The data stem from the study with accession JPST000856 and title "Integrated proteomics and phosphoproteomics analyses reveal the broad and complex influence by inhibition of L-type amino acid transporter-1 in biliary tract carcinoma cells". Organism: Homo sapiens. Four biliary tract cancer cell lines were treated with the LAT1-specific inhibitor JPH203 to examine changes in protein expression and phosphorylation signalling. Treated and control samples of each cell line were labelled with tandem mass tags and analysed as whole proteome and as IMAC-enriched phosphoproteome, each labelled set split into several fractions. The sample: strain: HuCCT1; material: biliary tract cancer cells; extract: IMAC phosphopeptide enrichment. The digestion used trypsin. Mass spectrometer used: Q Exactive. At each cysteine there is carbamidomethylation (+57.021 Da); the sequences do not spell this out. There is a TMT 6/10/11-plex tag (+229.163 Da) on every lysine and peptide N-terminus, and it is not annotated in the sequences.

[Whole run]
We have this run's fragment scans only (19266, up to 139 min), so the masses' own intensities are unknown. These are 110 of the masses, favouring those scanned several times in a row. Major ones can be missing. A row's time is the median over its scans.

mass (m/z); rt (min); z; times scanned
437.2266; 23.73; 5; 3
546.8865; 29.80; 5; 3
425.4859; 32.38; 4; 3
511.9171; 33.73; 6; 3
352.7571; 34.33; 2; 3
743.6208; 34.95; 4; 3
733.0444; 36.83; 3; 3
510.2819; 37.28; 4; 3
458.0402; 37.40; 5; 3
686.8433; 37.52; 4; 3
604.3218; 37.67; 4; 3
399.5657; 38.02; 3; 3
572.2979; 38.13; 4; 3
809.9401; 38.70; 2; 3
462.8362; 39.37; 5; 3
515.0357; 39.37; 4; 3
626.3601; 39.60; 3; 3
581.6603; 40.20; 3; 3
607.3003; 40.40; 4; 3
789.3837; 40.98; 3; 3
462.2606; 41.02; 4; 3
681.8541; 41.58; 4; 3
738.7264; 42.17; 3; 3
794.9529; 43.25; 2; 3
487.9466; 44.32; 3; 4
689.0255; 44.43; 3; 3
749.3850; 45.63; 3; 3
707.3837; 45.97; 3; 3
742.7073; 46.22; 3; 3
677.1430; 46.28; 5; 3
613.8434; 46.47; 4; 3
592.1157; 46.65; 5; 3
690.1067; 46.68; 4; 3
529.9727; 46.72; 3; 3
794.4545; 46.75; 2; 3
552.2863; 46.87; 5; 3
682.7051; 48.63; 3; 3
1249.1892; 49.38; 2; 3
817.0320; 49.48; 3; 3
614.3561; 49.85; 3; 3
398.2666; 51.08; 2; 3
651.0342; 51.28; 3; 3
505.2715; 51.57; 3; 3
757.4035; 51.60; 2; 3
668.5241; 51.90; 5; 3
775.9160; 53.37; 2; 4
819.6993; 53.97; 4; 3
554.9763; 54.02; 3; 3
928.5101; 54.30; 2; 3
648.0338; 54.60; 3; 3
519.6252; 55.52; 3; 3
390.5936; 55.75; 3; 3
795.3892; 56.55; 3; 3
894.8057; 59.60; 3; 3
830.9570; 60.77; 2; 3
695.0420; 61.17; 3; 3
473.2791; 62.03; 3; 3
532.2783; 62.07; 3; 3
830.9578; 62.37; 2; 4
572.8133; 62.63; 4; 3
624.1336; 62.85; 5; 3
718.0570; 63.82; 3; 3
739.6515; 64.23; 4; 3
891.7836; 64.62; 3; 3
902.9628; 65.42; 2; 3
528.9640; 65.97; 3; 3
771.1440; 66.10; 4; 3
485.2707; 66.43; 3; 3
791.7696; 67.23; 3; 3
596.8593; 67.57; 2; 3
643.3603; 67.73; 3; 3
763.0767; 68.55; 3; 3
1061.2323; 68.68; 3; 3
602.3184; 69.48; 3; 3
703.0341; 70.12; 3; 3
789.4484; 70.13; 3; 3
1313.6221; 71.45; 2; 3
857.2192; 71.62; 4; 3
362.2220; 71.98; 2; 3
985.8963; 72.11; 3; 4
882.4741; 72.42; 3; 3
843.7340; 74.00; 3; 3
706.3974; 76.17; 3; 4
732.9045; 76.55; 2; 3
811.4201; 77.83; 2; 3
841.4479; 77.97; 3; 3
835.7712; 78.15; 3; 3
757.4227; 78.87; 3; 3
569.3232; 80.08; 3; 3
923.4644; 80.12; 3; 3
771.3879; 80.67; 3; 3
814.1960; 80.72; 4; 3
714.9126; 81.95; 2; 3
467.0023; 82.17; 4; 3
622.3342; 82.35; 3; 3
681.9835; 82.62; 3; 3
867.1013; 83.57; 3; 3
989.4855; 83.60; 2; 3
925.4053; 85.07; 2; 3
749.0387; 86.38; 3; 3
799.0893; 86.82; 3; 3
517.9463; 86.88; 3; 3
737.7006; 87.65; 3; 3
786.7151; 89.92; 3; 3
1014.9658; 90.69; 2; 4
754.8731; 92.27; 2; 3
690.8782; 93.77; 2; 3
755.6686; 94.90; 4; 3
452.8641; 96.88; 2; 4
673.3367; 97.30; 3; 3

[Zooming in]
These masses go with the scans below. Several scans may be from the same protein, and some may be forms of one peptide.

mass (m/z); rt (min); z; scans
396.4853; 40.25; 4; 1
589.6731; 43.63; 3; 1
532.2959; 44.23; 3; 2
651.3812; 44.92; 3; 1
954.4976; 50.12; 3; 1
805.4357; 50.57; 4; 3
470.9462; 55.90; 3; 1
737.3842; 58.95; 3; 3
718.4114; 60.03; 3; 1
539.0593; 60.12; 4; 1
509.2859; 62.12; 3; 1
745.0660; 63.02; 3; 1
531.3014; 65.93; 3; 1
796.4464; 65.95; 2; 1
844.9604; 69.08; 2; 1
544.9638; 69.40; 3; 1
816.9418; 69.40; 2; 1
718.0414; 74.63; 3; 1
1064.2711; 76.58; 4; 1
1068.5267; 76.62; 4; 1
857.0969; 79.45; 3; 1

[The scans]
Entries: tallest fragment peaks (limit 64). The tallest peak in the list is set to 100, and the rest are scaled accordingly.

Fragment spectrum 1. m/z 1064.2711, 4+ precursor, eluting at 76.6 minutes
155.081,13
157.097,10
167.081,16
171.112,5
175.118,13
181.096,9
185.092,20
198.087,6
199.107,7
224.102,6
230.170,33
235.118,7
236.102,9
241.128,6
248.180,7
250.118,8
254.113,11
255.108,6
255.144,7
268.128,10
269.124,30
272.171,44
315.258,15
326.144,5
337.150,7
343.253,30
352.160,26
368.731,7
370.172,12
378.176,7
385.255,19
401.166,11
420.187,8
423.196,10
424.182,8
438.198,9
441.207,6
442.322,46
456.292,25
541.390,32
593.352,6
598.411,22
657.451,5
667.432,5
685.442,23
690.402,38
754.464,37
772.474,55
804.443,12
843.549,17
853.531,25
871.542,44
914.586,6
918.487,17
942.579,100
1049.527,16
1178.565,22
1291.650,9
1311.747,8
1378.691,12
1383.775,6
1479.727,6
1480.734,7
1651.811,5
Proposed sequence: IVVGSSVAPGNTAPS[+79.9663]PSSPTSPTSDATTSLEMNNPHAIPR (confidence 30%) / IVVGSSVAPGNTAPSPSS[+79.9663]PTSPTSDATTSLEMNNPHAIPR (confidence 25%) / IVVGSSVAPGNTAPSPSSPTS[+79.9663]PTSDATTSLEMNNPHAIPR (confidence 20%) / IVVGSSVAPGNTAPSPSSPTSPTS[+79.9663]DATTSLEMNNPHAIPR (confidence 5%)
The fragments leave the site open.
Protein: Protein numb homolog (NUMB, P49757), if the peptide is right
Fragment annotation (top candidate):
y(1)	175.118
y(2)	272.171
y(3)	385.255
y(4)	456.292
y(5)	593.352
y(6)	690.402
y(7)	804.443
y(8)	918.487
y(9)	1049.527
y(10)	1178.565
y(11)	1291.650
y(12)	1378.691
y(13)	1479.727
y(15)	1651.811
b(1)	343.253
b(2)	442.322
b(3)	541.390
b(4)	598.411
b(5)	685.442
b(6)	772.474
b(7)	871.542
b(8)	942.579
b(12)	1311.747
y(2)-17	255.144
b(5)-18	667.432
b(6)-18	754.464
b(7)-18	853.531
a(1)	315.258
a(5)	657.451
a(7)	843.549
a(8)	914.586
PG internal	155.081
VG internal	157.097
PS-18 internal	167.081
VA internal	171.112
PT-18 internal	181.096
PS internal	185.092
PT internal	199.107
PH internal	235.118
PGN internal	269.124
NNP internal	326.144
PGNT internal	370.172
PTSD internal	401.166
PGNTA internal	441.207
tag ion	230.170
y(13)+i	1480.734

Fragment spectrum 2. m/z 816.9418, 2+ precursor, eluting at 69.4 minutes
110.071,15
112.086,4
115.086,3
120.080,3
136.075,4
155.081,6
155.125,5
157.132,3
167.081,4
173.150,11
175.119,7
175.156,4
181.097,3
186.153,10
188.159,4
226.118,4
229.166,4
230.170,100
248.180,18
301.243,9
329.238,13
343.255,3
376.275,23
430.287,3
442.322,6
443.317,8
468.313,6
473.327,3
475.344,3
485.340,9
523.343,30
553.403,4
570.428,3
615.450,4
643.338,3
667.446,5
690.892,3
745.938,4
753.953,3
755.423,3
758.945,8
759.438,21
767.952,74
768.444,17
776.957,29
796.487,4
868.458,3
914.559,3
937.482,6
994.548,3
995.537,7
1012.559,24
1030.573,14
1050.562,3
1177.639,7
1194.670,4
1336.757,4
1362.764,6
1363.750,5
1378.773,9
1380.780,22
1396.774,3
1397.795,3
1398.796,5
Proposed sequence: VRLS[+79.9663]ETDFK (confidence 95%)
Protein: Pre-mRNA-splicing regulator WTAP (WTAP, Q15007)
Fragment annotation:
y(1)	376.275
y(2)	523.343
y(5)	868.458
b(1)	329.238
b(2)	485.340
y(6)-98	937.482
y(7)-98	1050.562
b(2)-17	468.313
b(4)-98	667.446
b(5)-98	796.487
b(7)-98	1012.559
a(1)	301.243
a(3)	570.428
parent-98^2	767.952
imm(R-17)	112.086
imm(F)	120.080
tag ion	230.170

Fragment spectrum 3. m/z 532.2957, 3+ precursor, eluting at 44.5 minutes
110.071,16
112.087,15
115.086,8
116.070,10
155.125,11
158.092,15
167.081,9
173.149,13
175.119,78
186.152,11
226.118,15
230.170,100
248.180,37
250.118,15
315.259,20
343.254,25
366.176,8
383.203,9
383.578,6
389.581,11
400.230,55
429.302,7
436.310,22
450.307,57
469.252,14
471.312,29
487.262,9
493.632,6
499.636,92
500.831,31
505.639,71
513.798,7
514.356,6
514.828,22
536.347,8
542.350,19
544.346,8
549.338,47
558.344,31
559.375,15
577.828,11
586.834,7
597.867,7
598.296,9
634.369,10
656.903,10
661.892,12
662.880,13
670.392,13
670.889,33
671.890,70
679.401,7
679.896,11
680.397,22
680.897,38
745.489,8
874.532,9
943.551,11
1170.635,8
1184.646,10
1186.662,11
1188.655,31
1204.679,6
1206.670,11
Proposed sequence: LQAKES[+79.9663]PQR (confidence 99%)
Protein: WD repeat-containing protein 43 (WDR43, Q15061)
Fragment annotation:
y(1)	175.119
y(3)	400.230
b(1)	343.254
b(2)	471.312
b(3)	542.350
b(4)^2	450.307
b(5)^2	514.828
y(1)-17	158.092
y(3)-17	383.203
y(4)-98	469.252
y(5)-98	598.296
y(7)-98^2	513.798
y(8)-98^2	577.828
b(6)-98^2	549.338
b(7)-98^2	597.867
b(8)-98^2	661.892
a(1)	315.259
a(3)	514.356
parent-98^3	499.636
AKE internal	558.344
imm(R-17)	112.087
tag ion	230.170

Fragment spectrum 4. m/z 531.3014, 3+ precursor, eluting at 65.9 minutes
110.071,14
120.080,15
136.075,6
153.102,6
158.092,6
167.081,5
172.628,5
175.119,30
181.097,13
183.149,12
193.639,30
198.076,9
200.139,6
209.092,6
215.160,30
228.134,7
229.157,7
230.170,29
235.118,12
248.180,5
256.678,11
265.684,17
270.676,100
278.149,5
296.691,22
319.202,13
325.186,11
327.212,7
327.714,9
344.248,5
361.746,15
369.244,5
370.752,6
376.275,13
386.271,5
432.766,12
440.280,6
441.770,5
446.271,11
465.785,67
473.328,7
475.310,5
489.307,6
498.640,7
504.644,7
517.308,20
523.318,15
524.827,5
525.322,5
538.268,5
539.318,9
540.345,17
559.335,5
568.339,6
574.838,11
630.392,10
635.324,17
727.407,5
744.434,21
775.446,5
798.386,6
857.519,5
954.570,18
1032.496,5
Proposed sequence: RAT[+79.9663]PINLASAIR (confidence 99%)
Protein: RNA polymerase II elongation factor ELL (ELL, P55199)
Fragment annotation:
y(1)	175.119
y(4)	446.271
y(5)	517.308
y(6)	630.392
y(7)	744.434
y(8)	857.519
y(9)	954.570
b(1)	386.271
b(1)^2	193.639
b(2)^2	229.157
y(1)-17	158.092
y(7)-17	727.407
b(2)-17	440.280
b(3)-98	540.345
b(3)-98^2	270.676
b(4)-98^2	319.202
b(6)-98^2	432.766
b(7)-98^2	489.307
b(8)-98^2	524.827
b(9)-98^2	568.339
parent-98^3	498.640
IN-28 internal	200.139
IN internal	228.134
PIN internal	325.186
tag ion	230.170

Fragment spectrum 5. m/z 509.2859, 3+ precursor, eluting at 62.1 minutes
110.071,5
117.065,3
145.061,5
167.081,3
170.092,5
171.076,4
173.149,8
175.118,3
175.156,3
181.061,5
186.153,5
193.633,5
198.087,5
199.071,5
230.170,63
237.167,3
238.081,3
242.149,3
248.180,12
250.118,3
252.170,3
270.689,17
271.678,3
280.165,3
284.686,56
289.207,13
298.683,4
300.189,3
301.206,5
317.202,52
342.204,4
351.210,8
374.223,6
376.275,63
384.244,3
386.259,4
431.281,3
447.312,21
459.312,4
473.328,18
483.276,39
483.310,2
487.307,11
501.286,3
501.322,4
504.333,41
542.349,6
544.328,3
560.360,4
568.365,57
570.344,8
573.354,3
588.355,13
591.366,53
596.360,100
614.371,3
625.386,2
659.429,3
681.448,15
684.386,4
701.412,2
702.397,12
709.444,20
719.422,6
Proposed sequence: SPS[+79.9663]LLQSGAK (confidence 99%)
Protein: Myb-binding protein 1A (MYBBP1A, Q9BQG0)
Fragment annotation:
y(1)	376.275
y(2)	447.312
y(3)	504.333
y(4)	591.366
y(5)	719.422
b(1)	317.202
y(3)-17	487.307
y(4)-18	573.354
y(5)-18	701.412
y(5)-17	702.397
y(5)-18^2	351.210
b(3)-98	483.276
b(4)-98	596.360
b(5)-98	709.444
a(1)	289.207
a(2)	386.259
SG-28 internal	117.065
SG internal	145.061
LQ internal	242.149
tag ion	230.170

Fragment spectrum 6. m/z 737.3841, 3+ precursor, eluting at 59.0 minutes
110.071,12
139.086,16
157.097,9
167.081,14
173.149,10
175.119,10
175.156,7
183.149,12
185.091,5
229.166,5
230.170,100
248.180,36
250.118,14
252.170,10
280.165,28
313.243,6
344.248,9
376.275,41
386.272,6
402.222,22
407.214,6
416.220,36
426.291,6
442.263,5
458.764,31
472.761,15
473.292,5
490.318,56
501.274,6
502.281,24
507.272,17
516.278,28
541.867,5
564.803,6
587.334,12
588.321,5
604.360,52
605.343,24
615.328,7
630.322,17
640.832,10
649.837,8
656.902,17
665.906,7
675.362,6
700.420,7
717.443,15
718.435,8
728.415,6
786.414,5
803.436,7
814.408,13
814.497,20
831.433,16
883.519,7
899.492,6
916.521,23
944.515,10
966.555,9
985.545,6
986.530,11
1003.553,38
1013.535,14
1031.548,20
Proposed sequence: RTCPSLSPTS[+79.9663]PLNNK (confidence 98%)
Protein: E3 SUMO-protein ligase PIAS1 (PIAS1, O75925)
Fragment annotation:
y(1)	376.275
y(2)	490.318
y(3)	604.360
y(4)	717.443
y(5)	814.497
b(1)	386.272
b(5)	831.433
b(5)^2	416.220
b(6)	944.515
b(6)^2	472.761
b(7)	1031.548
b(7)^2	516.278
b(8)^2	564.803
b(9)^2	615.328
y(2)-17	473.292
y(3)-17	587.334
y(4)-17	700.420
y(6)-98	883.519
y(6)-98^2	442.263
b(3)-17	630.322
b(5)-17	814.408
b(5)-18^2	407.214
b(7)-18	1013.535
b(7)-18^2	507.272
b(10)-98^2	649.837
a(5)	803.436
a(6)	916.521
a(7)	1003.553
PS-28 internal	157.097
PS-18 internal	167.081
PS internal	185.091
tag ion	230.170

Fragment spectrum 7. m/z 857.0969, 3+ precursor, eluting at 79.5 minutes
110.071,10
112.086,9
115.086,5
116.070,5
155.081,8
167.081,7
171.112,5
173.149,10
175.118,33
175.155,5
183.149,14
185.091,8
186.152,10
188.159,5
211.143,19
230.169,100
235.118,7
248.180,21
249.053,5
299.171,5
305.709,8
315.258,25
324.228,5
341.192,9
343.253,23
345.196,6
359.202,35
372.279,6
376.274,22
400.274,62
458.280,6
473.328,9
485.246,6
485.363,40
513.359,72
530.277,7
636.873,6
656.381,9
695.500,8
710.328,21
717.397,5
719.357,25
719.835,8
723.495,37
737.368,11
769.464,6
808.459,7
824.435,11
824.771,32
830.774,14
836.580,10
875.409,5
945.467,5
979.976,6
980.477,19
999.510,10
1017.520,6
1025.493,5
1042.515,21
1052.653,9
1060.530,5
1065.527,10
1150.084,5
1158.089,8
Proposed sequence: LGLPLLTDCAQPSRPHGS[+79.9663]PSR selected as M+1 (confidence 55%) / LGLPLLTDCAQ[+0.9840]PS[+79.9663]RPHGSPSR (confidence 40%)
Protein: RNA polymerase II elongation factor ELL (ELL, P55199)
Fragment annotation (top candidate):
y(1)	175.118
y(3)	359.202
b(1)	343.253
b(2)	400.274
b(3)	513.359
b(5)	723.495
b(6)	836.580
b(8)	1052.653
y(3)-18	341.192
y(5)-98	485.246
y(7)-98	719.357
y(10)-98^2	530.277
a(1)	315.258
a(2)	372.279
a(3)	485.363
a(5)	695.500
PS-18 internal	167.081
GL internal	171.112
LP-28 internal	183.149
PS internal	185.091
LP internal	211.143
PH internal	235.118
LPL internal	324.228
imm(H)	110.071
imm(R-17)	112.086
tag ion	230.169

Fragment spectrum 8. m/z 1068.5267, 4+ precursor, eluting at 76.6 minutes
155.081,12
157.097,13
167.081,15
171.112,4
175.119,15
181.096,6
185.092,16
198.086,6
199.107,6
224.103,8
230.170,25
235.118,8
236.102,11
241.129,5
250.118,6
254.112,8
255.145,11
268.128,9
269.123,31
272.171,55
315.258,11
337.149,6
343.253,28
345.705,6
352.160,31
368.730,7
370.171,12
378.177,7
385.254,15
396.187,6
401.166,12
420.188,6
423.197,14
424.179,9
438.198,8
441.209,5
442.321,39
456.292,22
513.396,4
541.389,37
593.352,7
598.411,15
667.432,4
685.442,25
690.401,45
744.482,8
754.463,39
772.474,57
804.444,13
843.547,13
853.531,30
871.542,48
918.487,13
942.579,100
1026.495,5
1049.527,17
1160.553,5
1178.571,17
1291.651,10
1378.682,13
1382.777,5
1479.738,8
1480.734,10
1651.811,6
Proposed sequence: IVVGSSVAP[+15.9949]GNTAPS[+79.9663]PSSPTSPTSDATTSLEMNNPHAIPR selected as M+1 (confidence 35%) / IVVGSSVAPGNTAP[+15.9949]S[+79.9663]PSSPTSPTSDATTSLEMNNPHAIPR selected as M+1 (confidence 20%) / IVVGSSVAPGNTAPS[+79.9663]PSSP[+15.9949]TSPTSDATTSLEMNNPHAIPR selected as M+1 (confidence 20%) / IVVGSSVAPGNTAPS[+79.9663]P[+15.9949]SSPTSPTSDATTSLEMNNPHAIPR selected as M+1 (confidence 20%)
The fragments leave the site open.
Protein: Protein numb homolog (NUMB, P49757)
Fragment annotation (top candidate):
y(1)	175.119
y(2)	272.171
y(3)	385.254
y(4)	456.292
y(5)	593.352
y(6)	690.401
y(6)^2	345.705
y(7)	804.444
y(8)	918.487
y(9)	1049.527
y(10)	1178.571
y(11)	1291.651
y(12)	1378.682
y(13)	1479.738
y(15)	1651.811
y(19)^2	1026.495
b(1)	343.253
b(2)	442.321
b(3)	541.389
b(4)	598.411
b(5)	685.442
b(6)	772.474
b(7)	871.542
b(8)	942.579
y(2)-17	255.145
y(10)-18	1160.553
b(5)-18	667.432
b(6)-18	754.463
b(7)-18	853.531
a(1)	315.258
a(3)	513.396
a(6)	744.482
a(7)	843.547
VG internal	157.097
VA internal	171.112
PT-18 internal	181.096
AP[+15.9949] internal	185.092
PT internal	199.107
PH internal	235.118
PTSD internal	401.166
tag ion	230.170
y(13)+i	1480.734

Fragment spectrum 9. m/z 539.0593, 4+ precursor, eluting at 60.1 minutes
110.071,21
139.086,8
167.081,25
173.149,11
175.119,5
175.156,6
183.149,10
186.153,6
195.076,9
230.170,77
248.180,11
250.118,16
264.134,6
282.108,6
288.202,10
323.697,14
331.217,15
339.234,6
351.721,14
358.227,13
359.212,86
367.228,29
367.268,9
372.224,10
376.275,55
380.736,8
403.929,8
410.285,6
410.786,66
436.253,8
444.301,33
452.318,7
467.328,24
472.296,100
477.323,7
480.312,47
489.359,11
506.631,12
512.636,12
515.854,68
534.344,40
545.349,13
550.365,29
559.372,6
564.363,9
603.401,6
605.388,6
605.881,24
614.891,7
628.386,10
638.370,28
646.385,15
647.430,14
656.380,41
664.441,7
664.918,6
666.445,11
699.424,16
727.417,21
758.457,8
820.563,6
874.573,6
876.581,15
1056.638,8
Proposed sequence: EIPSATQS[+79.9663]PISKK (confidence 90%) / EIPSAT[+79.9663]QSPISKK (confidence 5%)
The fragments leave the site open.
Protein: Myb-binding protein 1A (MYBBP1A, Q9BQG0)
Fragment annotation (top candidate):
y(1)	376.275
y(2)^2	367.268
y(3)	820.563
y(3)^2	410.786
y(4)^2	467.328
y(5)^2	515.854
b(1)	359.212
b(2)	472.296
b(4)	656.380
b(5)	727.417
y(6)-98^2	550.365
y(8)-98^2	664.918
b(4)-18	638.370
a(1)	331.217
a(2)	444.301
a(4)	628.386
a(5)	699.424
tag ion	230.170

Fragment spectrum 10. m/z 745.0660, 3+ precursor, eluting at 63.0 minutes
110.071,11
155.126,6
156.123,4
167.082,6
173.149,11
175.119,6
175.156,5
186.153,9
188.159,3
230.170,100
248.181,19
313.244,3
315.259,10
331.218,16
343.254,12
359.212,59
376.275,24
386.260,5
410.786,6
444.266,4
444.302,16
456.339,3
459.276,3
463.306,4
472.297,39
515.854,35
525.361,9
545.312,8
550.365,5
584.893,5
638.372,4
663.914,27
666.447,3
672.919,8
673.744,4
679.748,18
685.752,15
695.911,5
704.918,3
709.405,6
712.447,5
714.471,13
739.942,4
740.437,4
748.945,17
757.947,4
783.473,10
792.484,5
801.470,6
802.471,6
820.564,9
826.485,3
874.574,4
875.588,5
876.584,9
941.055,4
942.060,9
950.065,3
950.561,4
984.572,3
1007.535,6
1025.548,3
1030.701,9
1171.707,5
Compared with scan 9, this peptide measures about 79.97 Da heavier. Recurring here: that scan's b(1), b(2), y(1), y(3), y(3)^2 and y(5)^2.
Proposed sequence: EIPS[+79.9663]ATQS[+79.9663]PISKK (confidence 70%) / EIPSAT[+79.9663]QS[+79.9663]PISKK (confidence 25%)
The fragments leave the site open.
Protein: Myb-binding protein 1A (MYBBP1A, Q9BQG0)
Fragment annotation (top candidate):
y(1)	376.275
y(3)	820.564
y(3)^2	410.786
y(5)	1030.701
y(5)^2	515.854
b(1)	359.212
b(2)	472.297
y(6)-98^2	550.365
b(4)-98	638.372
b(5)-98	709.405
a(1)	331.218
a(2)	444.302
tag ion	230.170

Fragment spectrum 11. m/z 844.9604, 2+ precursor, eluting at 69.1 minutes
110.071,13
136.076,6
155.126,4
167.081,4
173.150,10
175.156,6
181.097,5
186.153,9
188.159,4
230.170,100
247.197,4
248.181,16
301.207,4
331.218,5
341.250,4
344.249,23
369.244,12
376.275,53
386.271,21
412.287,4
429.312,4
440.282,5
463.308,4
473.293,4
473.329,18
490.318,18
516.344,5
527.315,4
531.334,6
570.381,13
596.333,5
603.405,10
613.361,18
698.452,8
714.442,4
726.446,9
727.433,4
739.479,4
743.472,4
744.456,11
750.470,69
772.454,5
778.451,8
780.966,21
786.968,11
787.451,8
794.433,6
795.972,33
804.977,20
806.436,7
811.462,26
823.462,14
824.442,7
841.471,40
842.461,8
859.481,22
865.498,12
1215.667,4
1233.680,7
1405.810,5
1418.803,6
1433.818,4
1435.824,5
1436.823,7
Proposed sequence: RASLS[+79.9663]DIGFGK (confidence 80%)
Protein: Cyclin-dependent kinase 18 (CDK18, Q07002), if the peptide is right
Fragment annotation:
y(1)	376.275
y(5)	750.470
y(6)	865.498
b(1)	386.271
b(2)-17	440.282
b(3)-17	527.315
b(5)-98	726.446
b(6)-98	841.471
b(10)-98	1215.667
a(2)	429.312
a(3)	516.344
parent-98^2	795.972
tag ion	230.170

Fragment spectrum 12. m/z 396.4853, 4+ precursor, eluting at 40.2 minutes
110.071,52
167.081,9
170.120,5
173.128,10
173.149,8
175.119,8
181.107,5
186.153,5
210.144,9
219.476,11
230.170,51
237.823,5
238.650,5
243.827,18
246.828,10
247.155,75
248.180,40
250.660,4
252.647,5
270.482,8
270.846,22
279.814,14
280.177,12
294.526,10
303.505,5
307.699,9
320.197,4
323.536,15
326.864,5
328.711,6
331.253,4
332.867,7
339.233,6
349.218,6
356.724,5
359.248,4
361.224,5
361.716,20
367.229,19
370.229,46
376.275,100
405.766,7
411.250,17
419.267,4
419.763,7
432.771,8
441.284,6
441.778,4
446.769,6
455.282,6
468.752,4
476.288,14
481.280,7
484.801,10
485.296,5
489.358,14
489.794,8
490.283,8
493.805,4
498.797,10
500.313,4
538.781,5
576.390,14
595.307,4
Proposed sequence: NRRT[+79.9663]VASIK (confidence 99%)
Protein: Kinesin-like protein KIF2A (KIF2A, O00139)
Fragment annotation:
y(1)	376.275
y(2)	489.358
y(3)	576.390
b(2)	500.313
b(2)^2	250.660
b(3)^2	328.711
b(3)^3	219.476
b(4)^3	279.814
b(5)^2	468.752
y(1)-17	359.248
b(3)-17^2	320.197
b(4)-98^2	370.229
b(5)-98^2	419.763
b(6)-98^2	455.282
b(7)-98^2	498.797
b(7)-18^2	538.781
tag ion	230.170

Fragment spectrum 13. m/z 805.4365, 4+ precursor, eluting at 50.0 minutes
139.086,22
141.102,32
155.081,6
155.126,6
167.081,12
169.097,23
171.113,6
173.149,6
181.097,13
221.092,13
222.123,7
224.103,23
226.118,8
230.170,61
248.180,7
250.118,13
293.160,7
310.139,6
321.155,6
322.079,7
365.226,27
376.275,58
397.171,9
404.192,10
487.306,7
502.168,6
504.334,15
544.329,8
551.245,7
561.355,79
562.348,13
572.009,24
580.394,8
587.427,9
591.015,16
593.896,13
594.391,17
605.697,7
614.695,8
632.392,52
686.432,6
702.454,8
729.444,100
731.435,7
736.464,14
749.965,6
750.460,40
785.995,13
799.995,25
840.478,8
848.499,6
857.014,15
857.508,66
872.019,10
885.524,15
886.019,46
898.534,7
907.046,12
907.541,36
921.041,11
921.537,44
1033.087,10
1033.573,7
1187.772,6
Proposed sequence: KN[+0.9840]QKPSQVNGAPGS[+79.9663]PTEPAGQK selected as M+1 (confidence 85%)
Protein: Myb-binding protein 1A (MYBBP1A, Q9BQG0)
Fragment annotation:
y(1)	376.275
y(2)	504.334
y(3)	561.355
y(4)	632.392
y(5)	729.444
y(5)^2	365.226
b(1)	587.427
b(2)	702.454
b(4)	1187.772
b(4)^2	594.391
b(6)^2	686.432
b(7)^2	750.460
b(8)^2	799.995
b(9)^2	857.014
b(10)^2	885.524
b(11)^2	921.041
y(2)-17	487.306
y(3)-17	544.329
y(6)-18	840.478
b(9)-17^2	848.499
AP-28 internal	141.102
PG internal	155.081
AP internal	169.097
GAP internal	226.118
PGS[+79.9663] internal	322.079
tag ion	230.170
b(9)^2+i	857.508
b(10)^2+i	886.019
b(11)^2+i	921.537

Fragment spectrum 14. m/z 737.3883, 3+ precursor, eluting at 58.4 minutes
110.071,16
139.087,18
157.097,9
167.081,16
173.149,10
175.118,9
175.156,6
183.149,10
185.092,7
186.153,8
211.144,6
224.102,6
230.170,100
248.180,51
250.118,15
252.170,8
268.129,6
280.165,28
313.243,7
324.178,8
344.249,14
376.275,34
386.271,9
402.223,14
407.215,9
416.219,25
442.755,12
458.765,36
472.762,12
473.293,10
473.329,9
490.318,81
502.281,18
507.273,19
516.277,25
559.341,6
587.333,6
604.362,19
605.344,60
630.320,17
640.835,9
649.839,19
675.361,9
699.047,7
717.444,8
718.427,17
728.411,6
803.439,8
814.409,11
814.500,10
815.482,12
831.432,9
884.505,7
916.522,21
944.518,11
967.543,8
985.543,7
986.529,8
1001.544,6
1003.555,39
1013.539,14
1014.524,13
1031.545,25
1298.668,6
The same precursor as scan 6. The peaks in common include that scan's b(6)^2, b(7), b(7)^2, y(1), y(2), y(3), y(4) and y(5).
Proposed sequence: RTCPSLSPTS[+79.9663]PLNNK (confidence 75%) / RTCPSLSPT[+79.9663]SPLNNK (confidence 20%)
The fragments leave the site open.
Protein: E3 SUMO-protein ligase PIAS1 (PIAS1, O75925)
Fragment annotation (top candidate):
y(1)	376.275
y(2)	490.318
y(3)	604.362
y(4)	717.444
y(5)	814.500
b(1)	386.271
b(3)^2	324.178
b(5)	831.432
b(5)^2	416.219
b(6)	944.518
b(6)^2	472.762
b(7)	1031.545
b(7)^2	516.277
y(2)-17	473.293
y(3)-17	587.333
b(3)-17	630.320
b(5)-17	814.409
b(5)-18^2	407.215
b(7)-18	1013.539
b(7)-17	1014.524
b(7)-18^2	507.273
b(10)-98	1298.668
b(10)-98^2	649.839
a(5)	803.439
a(6)	916.522
a(7)	1003.555
tag ion	230.170

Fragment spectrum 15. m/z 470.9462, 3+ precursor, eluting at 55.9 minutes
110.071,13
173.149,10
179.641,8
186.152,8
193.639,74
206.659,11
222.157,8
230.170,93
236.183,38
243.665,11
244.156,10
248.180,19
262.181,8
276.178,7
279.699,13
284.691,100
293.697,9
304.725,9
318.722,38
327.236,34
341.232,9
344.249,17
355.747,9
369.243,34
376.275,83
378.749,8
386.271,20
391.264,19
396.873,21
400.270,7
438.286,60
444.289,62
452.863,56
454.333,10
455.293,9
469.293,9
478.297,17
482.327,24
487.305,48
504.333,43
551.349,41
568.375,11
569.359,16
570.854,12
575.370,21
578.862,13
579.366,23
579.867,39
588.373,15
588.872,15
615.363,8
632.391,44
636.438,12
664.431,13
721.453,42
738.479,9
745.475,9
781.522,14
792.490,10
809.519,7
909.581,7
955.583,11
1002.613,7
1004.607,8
Proposed sequence: RLS[+79.9663]LGAQK (confidence 99%)
Protein: SH2 domain-containing protein 4A (SH2D4A, Q9H788)
Fragment annotation:
y(1)	376.275
y(2)	504.333
y(3)	575.370
y(4)	632.391
y(5)	745.475
b(1)	386.271
b(1)^2	193.639
y(2)-17	487.305
y(2)-17^2	244.156
y(4)-17	615.363
b(2)-17	482.327
b(3)-98	568.375
b(3)-98^2	284.691
b(4)-98^2	341.232
b(5)-98	738.479
b(6)-98	809.519
b(7)-98^2	469.293
parent-98^3	438.286
tag ion	230.170

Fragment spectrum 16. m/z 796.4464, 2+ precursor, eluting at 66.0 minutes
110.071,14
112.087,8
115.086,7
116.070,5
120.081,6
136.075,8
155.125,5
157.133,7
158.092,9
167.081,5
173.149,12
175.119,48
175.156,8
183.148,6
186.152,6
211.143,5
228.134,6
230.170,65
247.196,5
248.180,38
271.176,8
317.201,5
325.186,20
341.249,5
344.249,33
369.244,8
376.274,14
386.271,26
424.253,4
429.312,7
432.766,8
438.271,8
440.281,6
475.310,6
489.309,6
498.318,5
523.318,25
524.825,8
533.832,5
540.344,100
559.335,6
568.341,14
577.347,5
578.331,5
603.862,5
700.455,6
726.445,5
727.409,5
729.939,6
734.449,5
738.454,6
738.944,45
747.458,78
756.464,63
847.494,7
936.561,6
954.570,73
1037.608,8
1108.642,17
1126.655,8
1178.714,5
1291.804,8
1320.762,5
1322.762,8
Same neutral mass as scan 4, at another charge and at about the same time. Recurring here: that scan's b(1), y(1) and y(9).
Proposed sequence: RAT[+79.9663]PINLASAIR (confidence 99%)
Protein: RNA polymerase II elongation factor ELL (ELL, P55199)
Fragment annotation:
y(1)	175.119
y(9)	954.570
b(1)	386.271
y(1)-17	158.092
y(2)-17	271.176
y(7)-17	727.409
y(9)-18	936.561
y(10)-98	1037.608
y(11)-98	1108.642
b(2)-17	440.281
b(3)-98	540.344
b(6)-98^2	432.766
b(7)-98^2	489.309
b(8)-98^2	524.825
b(9)-98^2	568.341
b(10)-98^2	603.862
a(2)	429.312
parent-98^2	747.458
PI-28 internal	183.148
PI internal	211.143
IN internal	228.134
PIN internal	325.186
PINL internal	438.271
imm(R-17)	112.087
tag ion	230.170

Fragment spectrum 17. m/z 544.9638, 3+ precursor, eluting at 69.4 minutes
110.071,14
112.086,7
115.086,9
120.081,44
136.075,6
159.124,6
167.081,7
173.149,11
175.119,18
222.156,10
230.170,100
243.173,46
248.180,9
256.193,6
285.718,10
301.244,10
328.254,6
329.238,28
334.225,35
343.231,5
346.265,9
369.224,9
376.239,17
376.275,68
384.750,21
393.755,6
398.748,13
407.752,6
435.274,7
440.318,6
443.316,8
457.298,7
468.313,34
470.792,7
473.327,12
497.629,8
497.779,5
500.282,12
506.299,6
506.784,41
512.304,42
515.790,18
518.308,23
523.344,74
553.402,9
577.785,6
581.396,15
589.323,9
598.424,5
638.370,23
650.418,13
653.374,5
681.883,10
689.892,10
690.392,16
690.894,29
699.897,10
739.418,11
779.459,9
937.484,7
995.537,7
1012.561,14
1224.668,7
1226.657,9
The same neutral mass as scan 2, in a different charge state and at about the same time. Shared peaks include that scan's b(1), y(1) and y(2).
Proposed sequence: VRLS[+79.9663]ETDFK (confidence 98%)
Protein: Pre-mRNA-splicing regulator WTAP (WTAP, Q15007)
Fragment annotation:
y(1)	376.275
y(2)	523.344
y(3)	638.370
y(4)	739.418
b(1)	329.238
b(2)^2	243.173
b(3)	598.424
y(6)-98	937.484
b(2)-17	468.313
b(3)-17	581.396
b(4)-98^2	334.225
b(5)-98^2	398.748
b(7)-98	1012.561
b(7)-98^2	506.784
a(1)	301.244
parent-98^3	512.304
imm(R-17)	112.086
imm(F)	120.081
tag ion	230.170

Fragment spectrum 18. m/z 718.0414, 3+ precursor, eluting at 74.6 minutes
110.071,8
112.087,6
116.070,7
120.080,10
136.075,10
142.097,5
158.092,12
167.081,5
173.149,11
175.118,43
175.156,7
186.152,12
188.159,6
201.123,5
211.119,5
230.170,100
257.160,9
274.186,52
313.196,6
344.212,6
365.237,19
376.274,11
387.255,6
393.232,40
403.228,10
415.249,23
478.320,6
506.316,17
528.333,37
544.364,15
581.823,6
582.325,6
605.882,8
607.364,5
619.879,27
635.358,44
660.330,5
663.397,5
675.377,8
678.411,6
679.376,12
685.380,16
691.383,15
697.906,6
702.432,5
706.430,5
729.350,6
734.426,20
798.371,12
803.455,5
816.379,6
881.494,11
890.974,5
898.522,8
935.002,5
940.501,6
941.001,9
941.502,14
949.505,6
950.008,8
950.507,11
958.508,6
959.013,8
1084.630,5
Proposed sequence: YIEVFKSS[+79.9663]QEEVR (confidence 95%)
Protein: Heterogeneous nuclear ribonucleoprotein F (HNRNPF, P52597)
Fragment annotation:
y(1)	175.118
y(2)	274.186
y(3)	403.228
y(5)	660.330
b(1)	393.232
b(2)	506.316
b(3)	635.358
b(4)	734.426
b(5)	881.494
b(6)^2	619.879
b(7)^2	663.397
y(1)-17	158.092
y(2)-17	257.160
y(6)-98	729.350
y(7)-98	816.379
b(8)-98^2	697.906
b(11)-98^2	890.974
a(1)	365.237
a(2)	478.320
a(3)	607.364
a(4)	706.430
parent-98^3	685.380
imm(R-17)	112.087
imm(F)	120.080
imm(Y)	136.075
tag ion	230.170

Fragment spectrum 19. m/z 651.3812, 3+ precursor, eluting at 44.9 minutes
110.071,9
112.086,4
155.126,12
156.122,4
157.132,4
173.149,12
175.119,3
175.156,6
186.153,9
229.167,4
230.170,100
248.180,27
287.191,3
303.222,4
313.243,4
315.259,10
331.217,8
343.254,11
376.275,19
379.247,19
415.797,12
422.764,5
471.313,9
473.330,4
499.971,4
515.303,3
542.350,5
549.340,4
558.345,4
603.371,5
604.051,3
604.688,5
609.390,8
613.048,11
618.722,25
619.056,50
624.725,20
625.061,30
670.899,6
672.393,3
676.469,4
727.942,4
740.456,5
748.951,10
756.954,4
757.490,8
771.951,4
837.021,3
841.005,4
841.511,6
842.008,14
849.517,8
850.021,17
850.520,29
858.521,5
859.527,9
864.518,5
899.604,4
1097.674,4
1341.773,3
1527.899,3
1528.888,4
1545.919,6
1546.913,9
Against scan 3, this peptide measures about 357.26 Da heavier. Shared peaks include scan 3's b(1), b(2) and b(3). Moved by the same mass: scan 3's y(3) to 757.490 (y(4) here).
Proposed sequence: LQAKES[+79.9663]PQRK (confidence 99%)
Protein: WD repeat-containing protein 43 (WDR43, Q15061)
Fragment annotation:
y(1)	376.275
y(4)	757.490
y(4)^2	379.247
b(1)	343.254
b(2)	471.313
b(3)	542.350
b(4)	899.604
y(4)-17	740.456
b(6)-98	1097.674
b(6)-98^2	549.340
a(1)	315.259
parent-98^3	618.722
imm(R-17)	112.086
tag ion	230.170
parent-98^3+i	619.056

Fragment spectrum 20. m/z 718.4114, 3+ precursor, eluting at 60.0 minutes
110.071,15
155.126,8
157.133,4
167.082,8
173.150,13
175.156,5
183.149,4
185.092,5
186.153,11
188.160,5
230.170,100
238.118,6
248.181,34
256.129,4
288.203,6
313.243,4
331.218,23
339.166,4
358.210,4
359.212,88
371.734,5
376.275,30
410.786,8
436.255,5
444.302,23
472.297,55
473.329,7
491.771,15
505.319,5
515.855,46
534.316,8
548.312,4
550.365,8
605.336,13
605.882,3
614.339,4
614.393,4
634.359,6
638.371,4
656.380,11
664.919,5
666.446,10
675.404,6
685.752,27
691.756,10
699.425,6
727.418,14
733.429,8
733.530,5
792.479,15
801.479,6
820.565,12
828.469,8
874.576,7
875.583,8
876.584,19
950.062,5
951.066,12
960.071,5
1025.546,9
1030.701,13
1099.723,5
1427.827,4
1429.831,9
Same neutral mass as scan 9, in a different charge state and at about the same time. Shared peaks include that scan's b(1), b(2), b(4), b(5), y(1), y(3), y(3)^2 and y(5)^2.
Proposed sequence: EIPSATQS[+79.9663]PISKK (confidence 99%)
Protein: Myb-binding protein 1A (MYBBP1A, Q9BQG0)
Fragment annotation:
y(1)	376.275
y(2)	733.530
y(3)	820.565
y(3)^2	410.786
y(5)	1030.701
y(5)^2	515.855
b(1)	359.212
b(2)	472.297
b(4)	656.380
b(5)	727.418
b(6)	828.469
y(6)-98	1099.723
y(6)-98^2	550.365
y(7)-98^2	614.393
y(8)-98^2	664.919
y(11)-98^2	792.479
b(4)-18	638.371
b(8)-98	1025.546
a(1)	331.218
a(2)	444.302
a(5)	699.425
parent-98^3	685.752
PS-18 internal	167.082
PS internal	185.092
PSA-18 internal	238.118
PSA internal	256.129
tag ion	230.170

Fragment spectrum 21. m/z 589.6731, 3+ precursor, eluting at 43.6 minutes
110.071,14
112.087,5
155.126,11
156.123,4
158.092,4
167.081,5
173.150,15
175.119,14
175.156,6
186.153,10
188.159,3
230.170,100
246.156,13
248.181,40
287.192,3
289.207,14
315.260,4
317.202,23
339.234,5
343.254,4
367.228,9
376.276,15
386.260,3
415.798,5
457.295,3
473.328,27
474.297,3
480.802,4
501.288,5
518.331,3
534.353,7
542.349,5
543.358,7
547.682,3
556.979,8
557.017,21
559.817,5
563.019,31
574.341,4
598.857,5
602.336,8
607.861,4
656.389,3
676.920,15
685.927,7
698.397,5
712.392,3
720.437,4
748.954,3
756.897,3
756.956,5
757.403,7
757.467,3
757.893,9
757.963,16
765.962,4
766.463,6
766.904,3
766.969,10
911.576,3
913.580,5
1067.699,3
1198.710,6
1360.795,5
Proposed sequence: SPSTPAKS[+79.9663]PK (confidence 99%)
Protein: Myb-binding protein 1A (MYBBP1A, Q9BQG0)
Fragment annotation:
y(1)	376.276
y(2)	473.328
b(1)	317.202
b(3)	501.288
b(4)	602.336
y(3)-98	542.349
y(6)-98	1067.699
y(6)-98^2	534.353
y(6)-18^2	574.341
y(9)-98^2	676.920
b(8)-98^2	598.857
a(1)	289.207
a(2)	386.260
parent-98^3	557.017
tag ion	230.170

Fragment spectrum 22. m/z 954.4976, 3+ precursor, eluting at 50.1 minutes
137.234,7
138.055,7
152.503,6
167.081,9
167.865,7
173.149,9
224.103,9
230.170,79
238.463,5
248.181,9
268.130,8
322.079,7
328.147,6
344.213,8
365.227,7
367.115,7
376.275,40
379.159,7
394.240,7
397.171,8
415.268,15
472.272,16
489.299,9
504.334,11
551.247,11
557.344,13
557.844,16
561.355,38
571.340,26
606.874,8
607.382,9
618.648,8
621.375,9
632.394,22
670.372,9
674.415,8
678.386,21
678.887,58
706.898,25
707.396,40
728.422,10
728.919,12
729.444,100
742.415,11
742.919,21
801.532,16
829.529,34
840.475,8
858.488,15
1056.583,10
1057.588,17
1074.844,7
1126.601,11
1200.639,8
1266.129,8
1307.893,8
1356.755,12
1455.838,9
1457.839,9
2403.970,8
Proposed sequence: NQKPSQVNGAPGS[+79.9663]PTEPAGQK selected as M+2 (confidence 70%) / NQKPS[+79.9663]QVN[+0.9840]GAPGSPTEPAGQK selected as M+1 (confidence 20%) / NQKPS[+79.9663]QVNGAPGSPTEPAGQK selected as M+2 (confidence 5%)
Protein: Myb-binding protein 1A (MYBBP1A, Q9BQG0)
Fragment annotation (top candidate):
y(1)	376.275
y(2)	504.334
y(3)	561.355
y(4)	632.394
y(5)	729.444
y(5)^2	365.227
y(6)	858.488
y(8)	1056.583
b(1)	344.213
b(2)	472.272
b(3)	829.529
b(3)^2	415.268
b(6)^2	571.340
y(6)-18	840.475
a(3)	801.532
PGS[+79.9663] internal	322.079
tag ion	230.170
y(8)+i	1057.588

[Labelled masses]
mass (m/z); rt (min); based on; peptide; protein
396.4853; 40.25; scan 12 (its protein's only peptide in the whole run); NRRT[+79.9663]VASIK; KIF2A (rests on one peptide)
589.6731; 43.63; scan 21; SPSTPAKS[+79.9663]PK; MYBBP1A
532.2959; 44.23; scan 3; LQAKES[+79.9663]PQR; WDR43
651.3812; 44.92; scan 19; LQAKES[+79.9663]PQRK; WDR43
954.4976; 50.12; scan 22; NQKPSQVNGAPGS[+79.9663]PTEPAGQK selected as M+2 (modification uncertain); MYBBP1A
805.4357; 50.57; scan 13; KN[+0.9840]QKPSQVNGAPGS[+79.9663]PTEPAGQK selected as M+1; MYBBP1A
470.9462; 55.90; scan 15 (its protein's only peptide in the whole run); RLS[+79.9663]LGAQK; SH2D4A (rests on one peptide)
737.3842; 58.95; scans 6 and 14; RTCPSLSPTS[+79.9663]PLNNK; PIAS1
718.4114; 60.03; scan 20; EIPSATQS[+79.9663]PISKK; MYBBP1A
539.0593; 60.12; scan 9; EIPSATQS[+79.9663]PISKK (site uncertain); MYBBP1A
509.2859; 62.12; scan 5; SPS[+79.9663]LLQSGAK; MYBBP1A
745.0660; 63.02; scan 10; EIPS[+79.9663]ATQS[+79.9663]PISKK (site uncertain); MYBBP1A
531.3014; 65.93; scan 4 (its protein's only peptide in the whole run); RAT[+79.9663]PINLASAIR; ELL (rests on one peptide)
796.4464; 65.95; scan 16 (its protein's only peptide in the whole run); RAT[+79.9663]PINLASAIR; ELL (rests on one peptide)
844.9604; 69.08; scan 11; RASLS[+79.9663]DIGFGK (uncertain); CDK18, if the peptide is right
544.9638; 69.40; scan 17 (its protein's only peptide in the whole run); VRLS[+79.9663]ETDFK; WTAP (rests on one peptide)
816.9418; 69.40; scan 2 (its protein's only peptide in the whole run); VRLS[+79.9663]ETDFK; WTAP (rests on one peptide)
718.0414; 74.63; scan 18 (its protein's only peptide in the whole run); YIEVFKSS[+79.9663]QEEVR; HNRNPF (rests on one peptide)
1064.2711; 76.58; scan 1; IVVGSSVAPGNTAPS[+79.9663]PSSPTSPTSDATTSLEMNNPHAIPR (only a guess); NUMB, if the peptide is right
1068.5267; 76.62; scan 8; IVVGSSVAP[+15.9949]GNTAPS[+79.9663]PSSPTSPTSDATTSLEMNNPHAIPR selected as M+1 (site uncertain); NUMB
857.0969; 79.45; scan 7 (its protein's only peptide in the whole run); LGLPLLTDCAQPSRPHGS[+79.9663]PSR selected as M+1 (modification uncertain); ELL (rests on one peptide)

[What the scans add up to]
- Scans 3 and 19: 2 peptides of WD repeat-containing protein 43 (WDR43, Q15061). These scans cover residues 72-81 of its 677 residues.
- Scans 4, 7 and 16: 2 peptides of RNA polymerase II elongation factor ELL (ELL, P55199). These scans cover residues 178-189 and 425-445 of its 621 residues.
- Scans 5, 9, 10, 13, 20, 21 and 22: 5 peptides of Myb-binding protein 1A (MYBBP1A, Q9BQG0). These scans cover residues 1156-1168, 1241-1250, 1254-1275 and 1308-1317 of its 1328 residues.